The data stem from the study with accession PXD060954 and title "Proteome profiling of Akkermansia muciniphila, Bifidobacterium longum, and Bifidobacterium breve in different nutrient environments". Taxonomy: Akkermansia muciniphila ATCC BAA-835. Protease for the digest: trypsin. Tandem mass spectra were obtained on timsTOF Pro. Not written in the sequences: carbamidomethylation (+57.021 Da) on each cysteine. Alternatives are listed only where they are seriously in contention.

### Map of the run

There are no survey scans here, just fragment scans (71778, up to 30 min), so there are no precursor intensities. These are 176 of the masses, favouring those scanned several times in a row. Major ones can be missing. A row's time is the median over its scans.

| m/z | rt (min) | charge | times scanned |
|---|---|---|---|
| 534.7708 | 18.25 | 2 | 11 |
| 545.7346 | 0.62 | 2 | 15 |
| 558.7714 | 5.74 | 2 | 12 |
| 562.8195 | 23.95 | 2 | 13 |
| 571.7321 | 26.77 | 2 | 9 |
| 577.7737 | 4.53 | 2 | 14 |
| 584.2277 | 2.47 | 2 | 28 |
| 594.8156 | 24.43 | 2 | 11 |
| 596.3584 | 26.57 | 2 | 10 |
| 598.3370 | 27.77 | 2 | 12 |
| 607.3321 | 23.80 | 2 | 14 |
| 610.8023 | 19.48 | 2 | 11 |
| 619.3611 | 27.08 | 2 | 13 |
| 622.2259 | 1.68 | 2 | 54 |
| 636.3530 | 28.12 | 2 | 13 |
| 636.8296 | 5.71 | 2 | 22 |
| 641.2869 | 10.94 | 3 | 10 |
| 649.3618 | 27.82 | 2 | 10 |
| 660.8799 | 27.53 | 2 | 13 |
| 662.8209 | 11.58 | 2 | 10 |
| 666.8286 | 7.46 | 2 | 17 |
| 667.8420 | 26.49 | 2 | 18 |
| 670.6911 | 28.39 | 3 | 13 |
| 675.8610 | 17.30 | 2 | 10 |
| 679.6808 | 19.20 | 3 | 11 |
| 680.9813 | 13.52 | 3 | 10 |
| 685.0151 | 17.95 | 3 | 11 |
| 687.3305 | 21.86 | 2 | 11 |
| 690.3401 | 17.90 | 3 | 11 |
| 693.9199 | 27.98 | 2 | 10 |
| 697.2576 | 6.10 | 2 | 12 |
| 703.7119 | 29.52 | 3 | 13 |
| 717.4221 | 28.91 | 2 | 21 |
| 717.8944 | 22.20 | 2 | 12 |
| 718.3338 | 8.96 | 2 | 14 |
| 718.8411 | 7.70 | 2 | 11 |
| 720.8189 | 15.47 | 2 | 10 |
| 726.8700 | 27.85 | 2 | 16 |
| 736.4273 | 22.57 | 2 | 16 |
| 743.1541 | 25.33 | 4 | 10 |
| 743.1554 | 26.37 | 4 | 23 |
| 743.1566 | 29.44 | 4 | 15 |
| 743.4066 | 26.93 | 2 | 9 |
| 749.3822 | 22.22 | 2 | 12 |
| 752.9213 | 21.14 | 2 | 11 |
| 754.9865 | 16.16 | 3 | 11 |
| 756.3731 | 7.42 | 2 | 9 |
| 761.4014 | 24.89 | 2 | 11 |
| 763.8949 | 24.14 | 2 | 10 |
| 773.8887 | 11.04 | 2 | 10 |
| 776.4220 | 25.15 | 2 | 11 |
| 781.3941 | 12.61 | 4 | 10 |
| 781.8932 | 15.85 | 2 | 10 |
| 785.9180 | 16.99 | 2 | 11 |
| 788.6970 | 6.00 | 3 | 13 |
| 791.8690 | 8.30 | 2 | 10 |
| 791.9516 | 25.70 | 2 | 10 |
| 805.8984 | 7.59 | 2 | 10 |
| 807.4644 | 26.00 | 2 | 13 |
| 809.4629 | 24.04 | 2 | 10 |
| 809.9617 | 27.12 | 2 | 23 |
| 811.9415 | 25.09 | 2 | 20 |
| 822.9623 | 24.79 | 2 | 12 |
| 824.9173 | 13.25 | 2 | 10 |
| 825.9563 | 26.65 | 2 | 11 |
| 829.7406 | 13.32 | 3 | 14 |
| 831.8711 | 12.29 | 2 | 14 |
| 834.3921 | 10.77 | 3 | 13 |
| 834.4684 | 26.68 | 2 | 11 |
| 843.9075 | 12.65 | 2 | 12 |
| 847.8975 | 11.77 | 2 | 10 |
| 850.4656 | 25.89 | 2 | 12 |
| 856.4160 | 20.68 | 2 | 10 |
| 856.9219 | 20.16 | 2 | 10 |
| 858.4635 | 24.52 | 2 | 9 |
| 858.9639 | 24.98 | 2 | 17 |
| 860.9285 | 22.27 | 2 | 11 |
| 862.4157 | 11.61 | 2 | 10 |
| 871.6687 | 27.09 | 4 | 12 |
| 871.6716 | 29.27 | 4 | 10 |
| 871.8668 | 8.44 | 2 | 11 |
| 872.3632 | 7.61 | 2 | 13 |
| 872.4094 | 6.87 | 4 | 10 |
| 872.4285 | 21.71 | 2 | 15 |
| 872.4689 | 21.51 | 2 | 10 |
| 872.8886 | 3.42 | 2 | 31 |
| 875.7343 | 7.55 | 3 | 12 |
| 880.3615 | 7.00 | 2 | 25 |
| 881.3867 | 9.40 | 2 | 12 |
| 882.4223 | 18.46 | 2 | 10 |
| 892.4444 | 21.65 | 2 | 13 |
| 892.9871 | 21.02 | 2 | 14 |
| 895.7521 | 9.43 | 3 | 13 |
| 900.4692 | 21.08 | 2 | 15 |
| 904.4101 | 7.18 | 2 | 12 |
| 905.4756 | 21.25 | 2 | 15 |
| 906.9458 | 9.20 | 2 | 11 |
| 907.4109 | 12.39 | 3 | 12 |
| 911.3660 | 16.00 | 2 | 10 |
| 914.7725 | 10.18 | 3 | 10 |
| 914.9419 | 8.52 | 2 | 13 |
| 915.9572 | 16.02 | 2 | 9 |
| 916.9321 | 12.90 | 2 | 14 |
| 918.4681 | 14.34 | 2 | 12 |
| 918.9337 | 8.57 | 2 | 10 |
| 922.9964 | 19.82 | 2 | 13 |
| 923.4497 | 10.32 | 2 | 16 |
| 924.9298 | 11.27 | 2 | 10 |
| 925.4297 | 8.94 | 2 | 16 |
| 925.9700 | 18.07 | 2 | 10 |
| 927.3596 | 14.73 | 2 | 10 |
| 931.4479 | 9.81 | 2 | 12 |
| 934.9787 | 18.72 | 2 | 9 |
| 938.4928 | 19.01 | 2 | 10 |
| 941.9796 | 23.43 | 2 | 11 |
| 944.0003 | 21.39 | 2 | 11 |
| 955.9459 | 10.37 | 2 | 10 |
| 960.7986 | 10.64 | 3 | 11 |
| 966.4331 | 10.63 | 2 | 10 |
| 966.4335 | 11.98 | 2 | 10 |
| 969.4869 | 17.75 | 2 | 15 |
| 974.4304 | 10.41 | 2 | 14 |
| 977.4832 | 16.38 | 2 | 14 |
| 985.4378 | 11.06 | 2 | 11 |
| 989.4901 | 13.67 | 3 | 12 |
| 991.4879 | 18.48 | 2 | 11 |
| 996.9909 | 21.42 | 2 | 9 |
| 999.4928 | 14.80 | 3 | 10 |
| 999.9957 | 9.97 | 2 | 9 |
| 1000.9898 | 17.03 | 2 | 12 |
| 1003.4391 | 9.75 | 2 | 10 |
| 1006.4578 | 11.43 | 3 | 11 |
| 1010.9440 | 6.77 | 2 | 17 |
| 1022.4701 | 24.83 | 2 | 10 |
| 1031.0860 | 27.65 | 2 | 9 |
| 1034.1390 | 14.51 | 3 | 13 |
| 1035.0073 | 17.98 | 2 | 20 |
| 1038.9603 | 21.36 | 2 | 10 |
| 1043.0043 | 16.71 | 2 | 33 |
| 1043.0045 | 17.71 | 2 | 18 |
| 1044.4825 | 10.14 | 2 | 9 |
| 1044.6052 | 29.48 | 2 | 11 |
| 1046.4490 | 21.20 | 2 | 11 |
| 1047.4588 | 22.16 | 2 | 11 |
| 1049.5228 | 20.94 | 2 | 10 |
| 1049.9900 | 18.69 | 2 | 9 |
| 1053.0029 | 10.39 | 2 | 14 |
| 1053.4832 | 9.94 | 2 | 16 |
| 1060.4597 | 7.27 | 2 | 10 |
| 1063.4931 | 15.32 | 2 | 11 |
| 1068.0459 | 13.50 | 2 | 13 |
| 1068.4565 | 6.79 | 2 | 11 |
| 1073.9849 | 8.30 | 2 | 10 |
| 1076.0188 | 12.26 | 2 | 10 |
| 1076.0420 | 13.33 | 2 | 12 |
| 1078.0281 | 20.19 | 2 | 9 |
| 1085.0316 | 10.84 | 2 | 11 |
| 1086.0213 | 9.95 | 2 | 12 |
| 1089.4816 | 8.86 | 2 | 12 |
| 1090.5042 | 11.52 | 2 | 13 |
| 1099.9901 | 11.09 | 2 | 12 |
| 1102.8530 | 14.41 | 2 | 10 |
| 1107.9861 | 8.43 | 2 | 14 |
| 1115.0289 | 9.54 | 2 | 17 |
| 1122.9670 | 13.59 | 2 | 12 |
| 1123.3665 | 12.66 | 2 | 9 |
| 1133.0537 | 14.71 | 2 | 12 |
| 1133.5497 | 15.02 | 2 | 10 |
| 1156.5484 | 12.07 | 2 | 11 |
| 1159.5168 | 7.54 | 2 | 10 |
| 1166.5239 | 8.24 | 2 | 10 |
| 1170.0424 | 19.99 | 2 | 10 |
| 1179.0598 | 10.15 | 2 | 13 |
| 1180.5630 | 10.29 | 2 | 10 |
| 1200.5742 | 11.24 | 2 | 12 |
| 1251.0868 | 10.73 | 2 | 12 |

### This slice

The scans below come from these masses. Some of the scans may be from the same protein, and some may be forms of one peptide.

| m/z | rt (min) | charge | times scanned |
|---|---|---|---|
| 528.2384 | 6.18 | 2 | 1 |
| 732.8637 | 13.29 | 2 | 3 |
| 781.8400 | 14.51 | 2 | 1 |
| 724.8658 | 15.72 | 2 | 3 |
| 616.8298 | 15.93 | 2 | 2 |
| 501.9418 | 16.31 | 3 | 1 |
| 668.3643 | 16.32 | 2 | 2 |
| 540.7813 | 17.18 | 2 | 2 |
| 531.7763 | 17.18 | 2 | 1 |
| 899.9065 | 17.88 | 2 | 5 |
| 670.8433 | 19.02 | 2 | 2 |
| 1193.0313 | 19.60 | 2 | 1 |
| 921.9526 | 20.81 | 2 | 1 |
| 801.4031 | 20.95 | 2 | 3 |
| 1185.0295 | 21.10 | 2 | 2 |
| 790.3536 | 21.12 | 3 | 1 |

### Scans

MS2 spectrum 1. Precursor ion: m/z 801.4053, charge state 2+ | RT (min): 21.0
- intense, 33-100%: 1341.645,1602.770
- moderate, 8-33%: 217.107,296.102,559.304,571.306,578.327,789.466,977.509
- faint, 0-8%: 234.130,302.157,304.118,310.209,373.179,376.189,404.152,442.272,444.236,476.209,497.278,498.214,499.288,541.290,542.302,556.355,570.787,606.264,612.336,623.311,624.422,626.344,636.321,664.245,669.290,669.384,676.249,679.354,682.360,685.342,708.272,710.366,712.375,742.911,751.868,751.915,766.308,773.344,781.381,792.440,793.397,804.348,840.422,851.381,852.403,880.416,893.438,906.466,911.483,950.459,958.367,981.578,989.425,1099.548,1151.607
Candidate peptides:
1. IFPM(+15.99)WNSTIVSYK (confidence 0.60)
2. something unlisted (confidence 0.40)
From: Thioredoxin reductase (Amuc_1269, B2URK9), if the peptide is right
Fragment ions:
* 1341.645 = y_11
* 911.483 = y_8

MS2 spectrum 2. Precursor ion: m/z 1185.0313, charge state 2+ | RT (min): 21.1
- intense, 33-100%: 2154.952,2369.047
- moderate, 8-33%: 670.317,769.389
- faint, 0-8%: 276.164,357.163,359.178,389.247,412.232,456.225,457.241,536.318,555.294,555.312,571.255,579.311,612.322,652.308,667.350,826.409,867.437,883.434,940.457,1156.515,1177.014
Candidate peptides:
1. DVPVCVVGGGDSACEEAMFLTR (confidence 0.99)
From: Thioredoxin reductase (Amuc_1269, B2URK9)
Fragment ions:
* 2369.047 = prec
* 2154.952 = y_20
* 769.389 = b_7
* 670.317 = b_6
* 555.294 = int(PVCVV)
* 389.247 = y_3
* 536.318 = y_4
* 667.350 = y_5
* 826.409 = b_8
* 940.457 = b_10
* 456.225 = int(VPVC)
* 652.308 = b_6-H2O
* 867.437 = y_7
* 571.255 = b_5
* 1156.515 = y_9
* 276.164 = y_2
* 883.434 = b_9

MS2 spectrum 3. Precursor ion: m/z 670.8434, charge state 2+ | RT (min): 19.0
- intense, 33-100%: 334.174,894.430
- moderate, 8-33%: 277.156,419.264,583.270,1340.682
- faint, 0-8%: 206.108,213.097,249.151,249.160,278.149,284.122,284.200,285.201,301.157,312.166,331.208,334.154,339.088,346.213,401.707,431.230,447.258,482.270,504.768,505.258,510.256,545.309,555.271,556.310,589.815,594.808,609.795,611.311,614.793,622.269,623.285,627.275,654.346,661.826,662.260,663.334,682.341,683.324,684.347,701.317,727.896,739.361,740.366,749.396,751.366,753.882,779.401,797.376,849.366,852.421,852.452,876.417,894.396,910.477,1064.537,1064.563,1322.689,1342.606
Candidate peptides:
1. YLGIPGEEGLVGH (confidence 0.99)
From: Thioredoxin reductase (Amuc_1269, B2URK9)
Fragment ions:
* 894.430 = y_9
* 334.174 = b_3
* 419.264 = a_4
* 583.270 = int(PGEEGL)
* 277.156 = b_2
* 1340.682 = prec
* 1064.537 = y_11
* 447.258 = b_4
* 797.376 = y_8
* 284.122 = int(PGE)
* 249.160 = a_2
* 482.270 = y_5
* 312.166 = y_3
* 876.417 = y_9-H2O
* 213.097 = y_2
* 611.311 = y_6

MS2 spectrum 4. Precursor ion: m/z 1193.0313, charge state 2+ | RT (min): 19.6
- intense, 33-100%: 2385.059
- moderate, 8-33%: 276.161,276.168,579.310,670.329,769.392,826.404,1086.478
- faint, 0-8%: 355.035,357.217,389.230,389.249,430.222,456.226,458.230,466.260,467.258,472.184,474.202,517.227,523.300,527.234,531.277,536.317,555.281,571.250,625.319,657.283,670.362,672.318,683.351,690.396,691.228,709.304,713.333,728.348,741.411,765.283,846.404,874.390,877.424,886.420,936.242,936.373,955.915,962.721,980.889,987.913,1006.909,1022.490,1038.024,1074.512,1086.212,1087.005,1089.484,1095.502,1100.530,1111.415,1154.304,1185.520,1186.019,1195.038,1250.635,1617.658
Relative to scan 2, this peptide measures about 16.00 Da heavier. The peaks in common include scan 2's b_5, b_6, b_7, b_8, y_2, y_3 and y_4. Moved by the same mass: that scan's y_5 to 683.351.
Candidate peptides:
1. DVPVCVVGGGDSACEEAM(+15.99)FLTR (confidence 0.90)
From: Thioredoxin reductase (Amuc_1269, B2URK9)
Fragment ions:
* 769.392 = b_7
* 826.404 = b_8
* 670.329 = b_6
* 276.168 = y_2
* 456.226 = int(VPVC)
* 571.250 = b_5
* 955.915 = y_18-CH4SO++
* 536.317 = y_4
* 683.351 = y_5
* 987.913 = y_18++
* 389.249 = y_3
* 657.283 = y_11-NH3++

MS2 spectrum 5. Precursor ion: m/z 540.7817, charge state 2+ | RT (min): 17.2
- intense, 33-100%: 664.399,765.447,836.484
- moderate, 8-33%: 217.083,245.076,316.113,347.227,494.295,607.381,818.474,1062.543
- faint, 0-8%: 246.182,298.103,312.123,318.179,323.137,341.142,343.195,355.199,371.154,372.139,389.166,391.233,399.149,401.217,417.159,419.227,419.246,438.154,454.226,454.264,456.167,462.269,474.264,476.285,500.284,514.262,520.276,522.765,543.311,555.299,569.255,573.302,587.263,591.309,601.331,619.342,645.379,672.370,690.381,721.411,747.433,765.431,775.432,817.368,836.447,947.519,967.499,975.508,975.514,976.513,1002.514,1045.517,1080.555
Candidate peptides:
1. DEATGLFTVK (confidence 0.99)
From: Thioredoxin reductase (Amuc_1269, B2URK9)
Fragment ions:
* 836.484 = y_8
* 765.447 = y_7
* 664.399 = y_6
* 245.076 = b_2
* 494.295 = y_4
* 217.083 = a_2
* 818.474 = y_8-H2O
* 316.113 = b_3
* 347.227 = y_3
* 607.381 = y_5
* 417.159 = b_4
* 419.227 = int(TGLF)
* 747.433 = y_7-H2O
* 947.519 = y_9-H2O
* 1080.555 = prec
* 587.263 = b_6
* 476.285 = y_4-H2O
* 474.264 = y_9-H2O++
* 343.195 = int(ATGL)
* 298.103 = b_3-H2O
* 399.149 = b_4-H2O
* 246.182 = y_2
* 456.167 = b_5-H2O
* 389.166 = a_4
* 569.255 = b_6-H2O
* 817.368 = b_8-H2O
* 318.179 = int(GLF)

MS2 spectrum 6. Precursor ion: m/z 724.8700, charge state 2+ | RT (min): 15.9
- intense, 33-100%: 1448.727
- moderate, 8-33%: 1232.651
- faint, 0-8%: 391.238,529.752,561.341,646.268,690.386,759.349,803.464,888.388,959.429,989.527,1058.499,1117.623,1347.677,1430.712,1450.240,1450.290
Candidate peptides:
1. TDDKGELEAVMLK (confidence 0.99)
From: Thioredoxin reductase (Amuc_1269, B2URK9)
Fragment ions:
* 1448.727 = prec
* 1232.651 = y_11
* 1117.623 = y_10
* 989.527 = y_9
* 391.238 = y_3
* 959.429 = b_9
* 803.464 = y_7
* 1058.499 = b_10
* 646.268 = b_6
* 1347.677 = y_12
* 759.349 = b_7
* 561.341 = y_5
* 690.386 = y_6
* 529.752 = b_10++
* 888.388 = b_8

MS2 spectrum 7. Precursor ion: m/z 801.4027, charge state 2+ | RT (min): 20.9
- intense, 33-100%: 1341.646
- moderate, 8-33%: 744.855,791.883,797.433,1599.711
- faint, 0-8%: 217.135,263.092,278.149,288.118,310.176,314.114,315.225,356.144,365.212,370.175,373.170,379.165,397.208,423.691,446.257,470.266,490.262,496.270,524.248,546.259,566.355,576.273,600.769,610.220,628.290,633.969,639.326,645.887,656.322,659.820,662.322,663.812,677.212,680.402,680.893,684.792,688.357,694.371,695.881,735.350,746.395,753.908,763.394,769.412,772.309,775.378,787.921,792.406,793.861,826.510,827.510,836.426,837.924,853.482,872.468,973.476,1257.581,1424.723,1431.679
Candidate peptides:
1. IFPM(+15.99)WNSTIVSYK (confidence 0.99)
From: Thioredoxin reductase (Amuc_1269, B2URK9)
Fragment ions:
* 1341.646 = y_11
* 797.433 = y_7
* 744.855 = y_12++
* 397.208 = y_3
* 792.406 = prec-H2O++
* 496.270 = y_4
* 310.176 = y_2
* 662.322 = y_11-H2O++

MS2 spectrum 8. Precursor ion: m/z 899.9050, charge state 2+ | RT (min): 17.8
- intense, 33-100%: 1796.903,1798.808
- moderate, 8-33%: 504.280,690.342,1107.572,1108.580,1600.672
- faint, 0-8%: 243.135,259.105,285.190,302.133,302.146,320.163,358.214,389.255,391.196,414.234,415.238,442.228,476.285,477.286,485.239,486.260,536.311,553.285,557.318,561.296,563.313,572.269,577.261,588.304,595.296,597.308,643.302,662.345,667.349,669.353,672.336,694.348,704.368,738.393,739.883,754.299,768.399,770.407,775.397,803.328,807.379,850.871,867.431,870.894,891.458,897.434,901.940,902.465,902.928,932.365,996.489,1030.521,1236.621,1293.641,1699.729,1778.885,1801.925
Compared with scan 2, this peptide measures about 570.25 Da lighter. Recurring here: that scan's y_3, y_4, y_5 and y_7.
Candidate peptides:
1. VVGGGDSACEEAMFLTR (confidence 0.99)
From: Thioredoxin reductase (Amuc_1269, B2URK9)
Fragment ions:
* 1798.808 = prec
* 1600.672 = y_15
* 738.393 = y_6
* 667.349 = y_5
* 643.302 = b_8
* 1699.729 = y_16
* 536.311 = y_4
* 867.431 = y_7
* 572.269 = b_7
* 389.255 = y_3
* 485.239 = b_6
* 803.328 = b_9
* 932.365 = b_10
* 996.489 = y_8

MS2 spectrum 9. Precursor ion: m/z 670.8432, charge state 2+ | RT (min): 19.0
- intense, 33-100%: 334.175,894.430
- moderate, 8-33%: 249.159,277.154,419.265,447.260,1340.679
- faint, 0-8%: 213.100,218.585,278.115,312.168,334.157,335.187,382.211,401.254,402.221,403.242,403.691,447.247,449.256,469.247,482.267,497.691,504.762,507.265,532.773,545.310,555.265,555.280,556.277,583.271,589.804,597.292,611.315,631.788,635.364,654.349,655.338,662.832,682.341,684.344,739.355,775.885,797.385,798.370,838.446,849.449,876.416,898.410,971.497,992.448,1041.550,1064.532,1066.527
The same precursor as scan 3 and at about the same time. Recurring here: scan 3's b_4, y_2, y_3, y_5, y_6, y_8, y_9 and y_11.
Candidate peptides:
1. YLGIPGEEGLVGH (confidence 0.99)
From: Thioredoxin reductase (Amuc_1269, B2URK9)
Fragment ions:
* 894.430 = y_9
* 334.175 = b_3
* 419.265 = a_4
* 1340.679 = prec
* 277.154 = b_2
* 249.159 = a_2
* 447.260 = b_4
* 1064.532 = y_11
* 583.271 = int(PGEEGL)
* 611.315 = y_6
* 876.416 = y_9-H2O
* 482.267 = y_5
* 312.168 = y_3
* 213.100 = y_2
* 532.773 = y_11++
* 797.385 = y_8

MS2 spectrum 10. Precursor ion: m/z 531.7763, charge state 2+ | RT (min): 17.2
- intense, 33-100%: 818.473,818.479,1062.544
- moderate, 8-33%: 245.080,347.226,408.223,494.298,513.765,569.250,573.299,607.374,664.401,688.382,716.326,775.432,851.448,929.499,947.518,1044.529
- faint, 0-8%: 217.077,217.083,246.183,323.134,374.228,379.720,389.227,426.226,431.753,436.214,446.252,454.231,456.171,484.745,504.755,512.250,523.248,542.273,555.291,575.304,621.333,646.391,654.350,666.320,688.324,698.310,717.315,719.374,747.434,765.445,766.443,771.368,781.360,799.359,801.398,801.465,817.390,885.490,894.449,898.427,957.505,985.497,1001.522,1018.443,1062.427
Relative to scan 5, the neutral mass is about 18.01 Da lighter. The peaks in common include that scan's b_2, y_2, y_3, y_4, y_5 and y_6. Shifted by that mass: scan 5's b_6 to 569.250, y_7 to 747.434, y_8 to 818.479.
Candidate peptides:
1. DEAT(-18.01)GLFTVK (confidence 0.80)
2. something unlisted (confidence 0.20)
From: Thioredoxin reductase (Amuc_1269, B2URK9), if the peptide is right
Fragment ions:
* 1062.544 = prec
* 818.479 = y_8
* 494.298 = y_4
* 947.518 = y_9
* 664.401 = y_6
* 607.374 = y_5
* 569.250 = b_6
* 716.326 = b_7
* 347.226 = y_3
* 929.499 = y_9-H2O
* 245.080 = b_2
* 799.359 = b_8-H2O
* 217.083 = a_2
* 747.434 = y_7
* 646.391 = y_6-H2O
* 374.228 = y_7++
* 688.324 = a_7
* 698.310 = b_7-H2O
* 801.465 = y_8-NH3
* 456.171 = b_5
* 898.427 = b_9-H2O
* 246.183 = y_2

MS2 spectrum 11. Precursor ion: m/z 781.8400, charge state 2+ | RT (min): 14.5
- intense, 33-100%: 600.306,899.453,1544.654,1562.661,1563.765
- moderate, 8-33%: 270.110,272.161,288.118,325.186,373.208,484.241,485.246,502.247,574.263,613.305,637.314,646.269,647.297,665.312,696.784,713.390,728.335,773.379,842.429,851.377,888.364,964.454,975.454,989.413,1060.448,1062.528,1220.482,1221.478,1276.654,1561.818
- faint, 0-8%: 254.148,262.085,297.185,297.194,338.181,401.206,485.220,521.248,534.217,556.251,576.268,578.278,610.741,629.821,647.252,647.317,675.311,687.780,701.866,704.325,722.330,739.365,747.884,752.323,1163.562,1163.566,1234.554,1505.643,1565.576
Candidate peptides:
1. GLTACATCDGAFYR (confidence 0.99)
From: Thioredoxin reductase (Amuc_1269, B2URK9)
Fragment ions:
* 1562.661 = prec
* 1060.448 = y_9
* 696.784 = y_12++
* 989.413 = y_8
* 574.263 = b_6
* 613.305 = y_5
* 888.364 = y_7
* 728.335 = y_6
* 1221.478 = y_10 M+1
* 325.186 = b_4-H2O
* 1220.482 = y_10
* 485.246 = y_3
* 272.161 = b_3
* 485.220 = b_5-H2O
* 254.148 = b_3-H2O
* 675.311 = b_7
* 556.251 = b_6-H2O
* 1505.643 = y_13
* 647.317 = a_7
* 610.741 = y_10++
* 338.181 = y_2
* 687.780 = y_12-H2O++

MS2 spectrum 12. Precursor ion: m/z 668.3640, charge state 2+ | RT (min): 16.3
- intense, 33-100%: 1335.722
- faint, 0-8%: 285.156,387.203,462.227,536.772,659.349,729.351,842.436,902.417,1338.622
Candidate peptides:
1. VRDEATGLFTVK (confidence 0.60)
2. something unlisted (confidence 0.40)
From: Thioredoxin reductase (Amuc_1269, B2URK9), if the peptide is right
Fragment ions:
* 1335.722 = prec
* 842.436 = b_8
* 729.351 = b_7
* 659.349 = prec-H2O++
* 536.772 = b_10-H2O++

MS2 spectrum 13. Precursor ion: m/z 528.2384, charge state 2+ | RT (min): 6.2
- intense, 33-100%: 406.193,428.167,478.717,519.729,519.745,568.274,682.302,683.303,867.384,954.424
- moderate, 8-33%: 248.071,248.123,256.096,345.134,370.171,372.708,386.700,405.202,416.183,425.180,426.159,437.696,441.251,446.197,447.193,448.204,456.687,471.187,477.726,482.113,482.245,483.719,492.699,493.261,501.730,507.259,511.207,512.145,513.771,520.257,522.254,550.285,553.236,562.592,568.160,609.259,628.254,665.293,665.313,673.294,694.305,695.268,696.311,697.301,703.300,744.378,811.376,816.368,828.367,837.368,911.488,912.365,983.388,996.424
Candidate peptides:
1. TSGQNYETR (confidence 0.98)
From: Thioredoxin reductase (Amuc_1269, B2URK9)
Fragment ions:
* 867.384 = y_7
* 519.729 = prec-NH3++
* 568.274 = y_4
* 954.424 = y_8
* 682.302 = y_5
* 405.202 = y_3
* 471.187 = b_5-NH3
* 477.726 = y_8++
* 665.293 = y_5-NH3

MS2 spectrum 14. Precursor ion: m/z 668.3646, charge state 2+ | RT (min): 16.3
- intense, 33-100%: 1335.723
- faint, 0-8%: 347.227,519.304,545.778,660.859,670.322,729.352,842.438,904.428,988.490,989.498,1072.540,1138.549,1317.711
Candidate peptides:
1. VRDEATGLFTVK (confidence 0.90)
From: Thioredoxin reductase (Amuc_1269, B2URK9)
Fragment ions:
* 1335.723 = prec
* 842.438 = b_8
* 729.352 = b_7
* 1072.540 = b_10-H2O
* 545.778 = b_10++
* 989.498 = b_9
* 347.227 = y_3

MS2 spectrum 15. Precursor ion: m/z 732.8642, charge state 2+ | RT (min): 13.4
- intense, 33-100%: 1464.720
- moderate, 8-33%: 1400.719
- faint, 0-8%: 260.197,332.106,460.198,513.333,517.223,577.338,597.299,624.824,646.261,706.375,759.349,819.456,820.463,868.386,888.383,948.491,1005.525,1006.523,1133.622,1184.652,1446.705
Against scan 6, this peptide measures about 15.99 Da heavier. Shared peaks include that scan's b_6, b_7 and b_8. Shifted by that mass: that scan's y_5 to 577.338, y_6 to 706.375, y_7 to 819.456, y_9 to 1005.525, y_10 to 1133.622.
Candidate peptides:
1. TDDKGELEAVM(+15.99)LK (confidence 0.99)
From: Thioredoxin reductase (Amuc_1269, B2URK9)
Fragment ions:
* 1464.720 = prec
* 624.824 = y_11++
* 1133.622 = y_10
* 759.349 = b_7
* 646.261 = b_6
* 706.375 = y_6
* 1005.525 = y_9
* 260.197 = y_2
* 819.456 = y_7
* 948.491 = y_8
* 332.106 = b_3
* 460.198 = b_4
* 577.338 = y_5
* 517.223 = b_5
* 513.333 = y_5-CH4SO
* 888.383 = b_8

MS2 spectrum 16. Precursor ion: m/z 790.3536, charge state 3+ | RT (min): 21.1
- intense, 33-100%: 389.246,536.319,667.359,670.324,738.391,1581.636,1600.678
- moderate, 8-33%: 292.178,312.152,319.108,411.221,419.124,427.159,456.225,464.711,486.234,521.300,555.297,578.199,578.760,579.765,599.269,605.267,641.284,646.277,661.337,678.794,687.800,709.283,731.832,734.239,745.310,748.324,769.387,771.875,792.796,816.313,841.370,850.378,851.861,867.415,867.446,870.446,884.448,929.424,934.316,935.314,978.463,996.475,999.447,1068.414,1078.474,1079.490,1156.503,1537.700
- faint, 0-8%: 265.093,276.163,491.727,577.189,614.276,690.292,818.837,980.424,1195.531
The same neutral mass as scan 2, in a different charge state and at about the same time. Shared peaks include that scan's b_6, b_7, y_2, y_3, y_4, y_5, y_7 and y_9.
Candidate peptides:
1. DVPVCVVGGGDSACEEAMFLTR (confidence 0.99)
From: Thioredoxin reductase (Amuc_1269, B2URK9)
Fragment ions:
* 738.391 = y_6
* 536.319 = y_4
* 667.359 = y_5
* 1600.678 = y_15
* 670.324 = b_6
* 389.246 = y_3
* 769.387 = b_7
* 578.760 = y_9++
* 867.446 = y_7
* 996.475 = y_8
* 555.297 = int(PVCVV)
* 312.152 = b_3
* 841.370 = y_16-H2O++
* 419.124 = int(CEE)
* 850.378 = y_16++
* 319.108 = int(SAC)
* 978.463 = y_8-H2O
* 605.267 = y_10-H2O++
* 456.225 = int(VPVC)
* 1156.503 = y_9
* 411.221 = b_4
* 1195.531 = b_13-H2O
* 614.276 = y_10++
* 276.163 = y_2

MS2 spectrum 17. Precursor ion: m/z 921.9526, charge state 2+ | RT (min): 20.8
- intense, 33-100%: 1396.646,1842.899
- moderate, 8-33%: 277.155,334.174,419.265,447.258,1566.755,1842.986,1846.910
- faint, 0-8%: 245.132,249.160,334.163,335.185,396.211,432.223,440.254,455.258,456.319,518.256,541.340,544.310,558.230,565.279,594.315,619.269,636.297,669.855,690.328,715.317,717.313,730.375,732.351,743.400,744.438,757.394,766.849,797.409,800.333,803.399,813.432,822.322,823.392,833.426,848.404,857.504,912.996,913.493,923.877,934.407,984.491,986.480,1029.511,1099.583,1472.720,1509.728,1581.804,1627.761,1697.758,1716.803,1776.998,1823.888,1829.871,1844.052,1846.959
Against scan 3, this peptide measures about 502.22 Da heavier. The peaks in common include scan 3's b_2, b_3 and b_4. Shifted by that mass: scan 3's y_2 to 715.317 (y_7 here), y_5 to 984.491 (y_10 here), y_9 to 1396.646 (y_14 here), y_11 to 1566.755 (y_16 here).
Candidate peptides:
1. YLGIPGEEGLVGHGLTAC (confidence 0.99)
From: Thioredoxin reductase (Amuc_1269, B2URK9)
Fragment ions:
* 1842.899 = prec
* 1396.646 = y_14
* 419.265 = a_4
* 447.258 = b_4
* 334.174 = b_3
* 277.155 = b_2
* 1566.755 = y_16
* 715.317 = y_7
* 1509.728 = y_15
* 249.160 = a_2
* 730.375 = b_7
* 984.491 = y_10
* 1029.511 = b_10
* 797.409 = b_16++
* 544.310 = b_5

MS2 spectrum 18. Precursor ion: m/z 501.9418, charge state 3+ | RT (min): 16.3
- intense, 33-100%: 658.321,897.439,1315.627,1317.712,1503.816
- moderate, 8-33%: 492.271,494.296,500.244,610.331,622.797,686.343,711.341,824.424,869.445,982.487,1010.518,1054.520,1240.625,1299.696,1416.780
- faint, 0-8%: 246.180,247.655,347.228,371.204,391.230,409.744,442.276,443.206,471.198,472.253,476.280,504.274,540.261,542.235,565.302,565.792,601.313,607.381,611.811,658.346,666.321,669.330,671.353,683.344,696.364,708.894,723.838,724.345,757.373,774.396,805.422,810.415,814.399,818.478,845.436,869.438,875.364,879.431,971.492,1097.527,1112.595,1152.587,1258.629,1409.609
Against scan 14, this peptide measures about 168.09 Da heavier. The peaks in common include scan 14's y_3. Moved by the same mass: that scan's b_7 to 897.439 (b_9 here), b_8 to 1010.518 (b_10 here).
Candidate peptides:
1. SVVRDEAT(-18.01)GLFTVK (confidence 0.85)
2. something unlisted (confidence 0.15)
From: Thioredoxin reductase (Amuc_1269, B2URK9)
Fragment ions:
* 1317.712 = y_12
* 1503.816 = prec
* 897.439 = b_9
* 1416.780 = y_13
* 1010.518 = b_10
* 869.445 = a_9
* 494.296 = y_4
* 686.343 = b_6
* 1240.625 = b_12-H2O
* 1299.696 = y_12-H2O
* 500.244 = int(VRDE)
* 708.894 = y_13++
* 607.381 = y_5
* 1258.629 = b_12
* 347.228 = y_3
* 476.280 = y_4-H2O
* 818.478 = y_8
* 658.346 = a_6
* 879.431 = b_9-H2O
* 442.276 = b_4
* 371.204 = int(VRD)
* 409.744 = y_8++
* 247.655 = y_4++
* 246.180 = y_2
* 601.313 = y_11-NH3++

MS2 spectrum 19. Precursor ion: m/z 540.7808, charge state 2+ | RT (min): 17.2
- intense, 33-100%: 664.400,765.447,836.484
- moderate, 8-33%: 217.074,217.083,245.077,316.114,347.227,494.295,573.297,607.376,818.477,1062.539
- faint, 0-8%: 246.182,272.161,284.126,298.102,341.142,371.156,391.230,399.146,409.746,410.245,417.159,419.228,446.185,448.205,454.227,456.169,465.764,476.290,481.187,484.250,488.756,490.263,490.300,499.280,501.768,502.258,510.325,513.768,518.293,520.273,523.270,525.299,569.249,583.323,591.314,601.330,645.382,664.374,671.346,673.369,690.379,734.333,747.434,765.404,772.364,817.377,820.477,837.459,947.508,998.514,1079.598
Same precursor as scan 5 and at about the same time. Recurring here: scan 5's b_4, y_2, y_3, y_4, y_5, y_6, y_7 and y_8.
Candidate peptides:
1. DEATGLFTVK (confidence 0.99)
From: Thioredoxin reductase (Amuc_1269, B2URK9)
Fragment ions:
* 836.484 = y_8
* 664.400 = y_6
* 765.447 = y_7
* 494.295 = y_4
* 316.114 = b_3
* 245.077 = b_2
* 217.083 = a_2
* 347.227 = y_3
* 818.477 = y_8-H2O
* 607.376 = y_5
* 417.159 = b_4
* 419.228 = int(TGLF)
* 747.434 = y_7-H2O
* 569.249 = b_6-H2O
* 399.146 = b_4-H2O
* 734.333 = b_7
* 298.102 = b_3-H2O
* 456.169 = b_5-H2O
* 246.182 = y_2
* 947.508 = y_9-H2O
* 272.161 = int(TGL)

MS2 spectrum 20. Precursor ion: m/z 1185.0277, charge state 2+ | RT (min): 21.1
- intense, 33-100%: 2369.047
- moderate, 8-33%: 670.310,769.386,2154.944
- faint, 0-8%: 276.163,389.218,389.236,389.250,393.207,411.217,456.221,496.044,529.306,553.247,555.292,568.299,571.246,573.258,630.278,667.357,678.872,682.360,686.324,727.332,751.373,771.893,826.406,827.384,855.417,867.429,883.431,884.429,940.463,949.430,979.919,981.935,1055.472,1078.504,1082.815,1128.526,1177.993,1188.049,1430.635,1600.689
The same neutral mass as scan 16, in a different charge state and at about the same time. Shared peaks include that scan's b_4, b_6, b_7, y_2, y_3, y_5, y_7 and y_15.
Candidate peptides:
1. DVPVCVVGGGDSACEEAMFLTR (confidence 0.99)
From: Thioredoxin reductase (Amuc_1269, B2URK9)
Fragment ions:
* 2369.047 = prec
* 2154.944 = y_20
* 769.386 = b_7
* 670.310 = b_6
* 389.250 = y_3
* 826.406 = b_8
* 411.217 = b_4
* 555.292 = int(PVCVV)
* 571.246 = b_5
* 667.357 = y_5
* 940.463 = b_10
* 393.207 = b_4-H2O
* 1055.472 = b_11
* 883.431 = b_9
* 456.221 = int(VPVC)
* 867.429 = y_7
* 553.247 = b_5-H2O
* 979.919 = y_18++
* 1600.689 = y_15
* 751.373 = b_7-H2O
* 276.163 = y_2

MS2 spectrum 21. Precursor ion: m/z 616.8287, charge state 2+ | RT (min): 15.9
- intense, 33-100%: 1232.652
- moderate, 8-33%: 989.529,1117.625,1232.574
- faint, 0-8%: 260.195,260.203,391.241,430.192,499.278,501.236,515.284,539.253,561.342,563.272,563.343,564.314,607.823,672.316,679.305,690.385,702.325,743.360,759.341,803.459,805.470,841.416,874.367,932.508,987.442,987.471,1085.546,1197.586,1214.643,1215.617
Compared with scan 6, this peptide measures about 216.08 Da lighter. Recurring here: that scan's y_3, y_5, y_6, y_7, y_9 and y_10. Shifted by that mass: scan 6's b_6 to 430.192 (b_4 here), b_8 to 672.316 (b_6 here), b_9 to 743.360 (b_7 here).
Candidate peptides:
1. DKGELEAVMLK (confidence 0.99)
From: Thioredoxin reductase (Amuc_1269, B2URK9)
Fragment ions:
* 1232.652 = prec
* 1117.625 = y_10
* 989.529 = y_9
* 561.342 = y_5
* 690.385 = y_6
* 430.192 = b_4
* 803.459 = y_7
* 607.823 = prec-H2O++
* 391.241 = y_3
* 672.316 = b_6
* 932.508 = y_8
* 743.360 = b_7
* 260.195 = y_2

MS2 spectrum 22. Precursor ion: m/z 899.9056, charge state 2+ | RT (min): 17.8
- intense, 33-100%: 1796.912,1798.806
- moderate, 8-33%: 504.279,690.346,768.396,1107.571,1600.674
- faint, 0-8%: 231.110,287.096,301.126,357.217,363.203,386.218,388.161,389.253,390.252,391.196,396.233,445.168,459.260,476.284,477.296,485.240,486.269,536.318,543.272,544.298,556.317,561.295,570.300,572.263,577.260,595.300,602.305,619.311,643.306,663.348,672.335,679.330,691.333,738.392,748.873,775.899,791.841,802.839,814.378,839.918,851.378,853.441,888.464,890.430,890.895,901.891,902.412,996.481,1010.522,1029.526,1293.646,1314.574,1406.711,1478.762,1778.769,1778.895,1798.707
The same precursor as scan 8 and at about the same time. The peaks in common include scan 8's b_6, b_7, b_8, y_3, y_4, y_6, y_8 and y_15.
Candidate peptides:
1. VVGGGDSACEEAMFLTR (confidence 0.90)
From: Thioredoxin reductase (Amuc_1269, B2URK9)
Fragment ions:
* 1798.806 = prec
* 1600.674 = y_15
* 738.392 = y_6
* 643.306 = b_8
* 536.318 = y_4
* 890.895 = prec-H2O++
* 1314.574 = y_11
* 791.841 = y_15-H2O++
* 996.481 = y_8
* 389.253 = y_3
* 572.263 = b_7
* 485.240 = b_6

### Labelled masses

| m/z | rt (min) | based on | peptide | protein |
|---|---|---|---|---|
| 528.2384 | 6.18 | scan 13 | TSGQNYETR | Thioredoxin reductase (B2URK9) |
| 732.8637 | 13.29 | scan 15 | TDDKGELEAVM(+15.99)LK | Thioredoxin reductase (B2URK9) |
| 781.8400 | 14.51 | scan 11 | GLTACATCDGAFYR | Thioredoxin reductase (B2URK9) |
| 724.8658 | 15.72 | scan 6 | TDDKGELEAVMLK | Thioredoxin reductase (B2URK9) |
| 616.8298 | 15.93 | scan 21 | DKGELEAVMLK | Thioredoxin reductase (B2URK9) |
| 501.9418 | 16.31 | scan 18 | SVVRDEAT(-18.01)GLFTVK | Thioredoxin reductase (B2URK9) |
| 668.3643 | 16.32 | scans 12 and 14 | VRDEATGLFTVK | Thioredoxin reductase (B2URK9) |
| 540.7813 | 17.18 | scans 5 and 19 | DEATGLFTVK | Thioredoxin reductase (B2URK9) |
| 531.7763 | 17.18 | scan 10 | DEAT(-18.01)GLFTVK (uncertain) | Thioredoxin reductase (B2URK9), if the peptide is right |
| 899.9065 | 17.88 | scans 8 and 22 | VVGGGDSACEEAMFLTR | Thioredoxin reductase (B2URK9) |
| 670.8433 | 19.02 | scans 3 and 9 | YLGIPGEEGLVGH | Thioredoxin reductase (B2URK9) |
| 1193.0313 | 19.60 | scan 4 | DVPVCVVGGGDSACEEAM(+15.99)FLTR | Thioredoxin reductase (B2URK9) |
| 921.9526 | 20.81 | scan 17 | YLGIPGEEGLVGHGLTAC | Thioredoxin reductase (B2URK9) |
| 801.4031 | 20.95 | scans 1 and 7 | IFPM(+15.99)WNSTIVSYK | Thioredoxin reductase (B2URK9) |
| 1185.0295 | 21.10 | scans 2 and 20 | DVPVCVVGGGDSACEEAMFLTR | Thioredoxin reductase (B2URK9) |
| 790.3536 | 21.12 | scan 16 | DVPVCVVGGGDSACEEAMFLTR | Thioredoxin reductase (B2URK9) |

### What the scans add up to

- Scans 2, 3, 4, 5, 6, 7, 8, 9, 11, 13, 14, 15, 16, 17, 18, 19, 20, 21 and 22: 12 peptides of Thioredoxin reductase (Amuc_1269, B2URK9). These scans cover residues 83-105, 117-165 and 195-220 of its 309 residues. Scans 1, 10 and 12 may belong here too.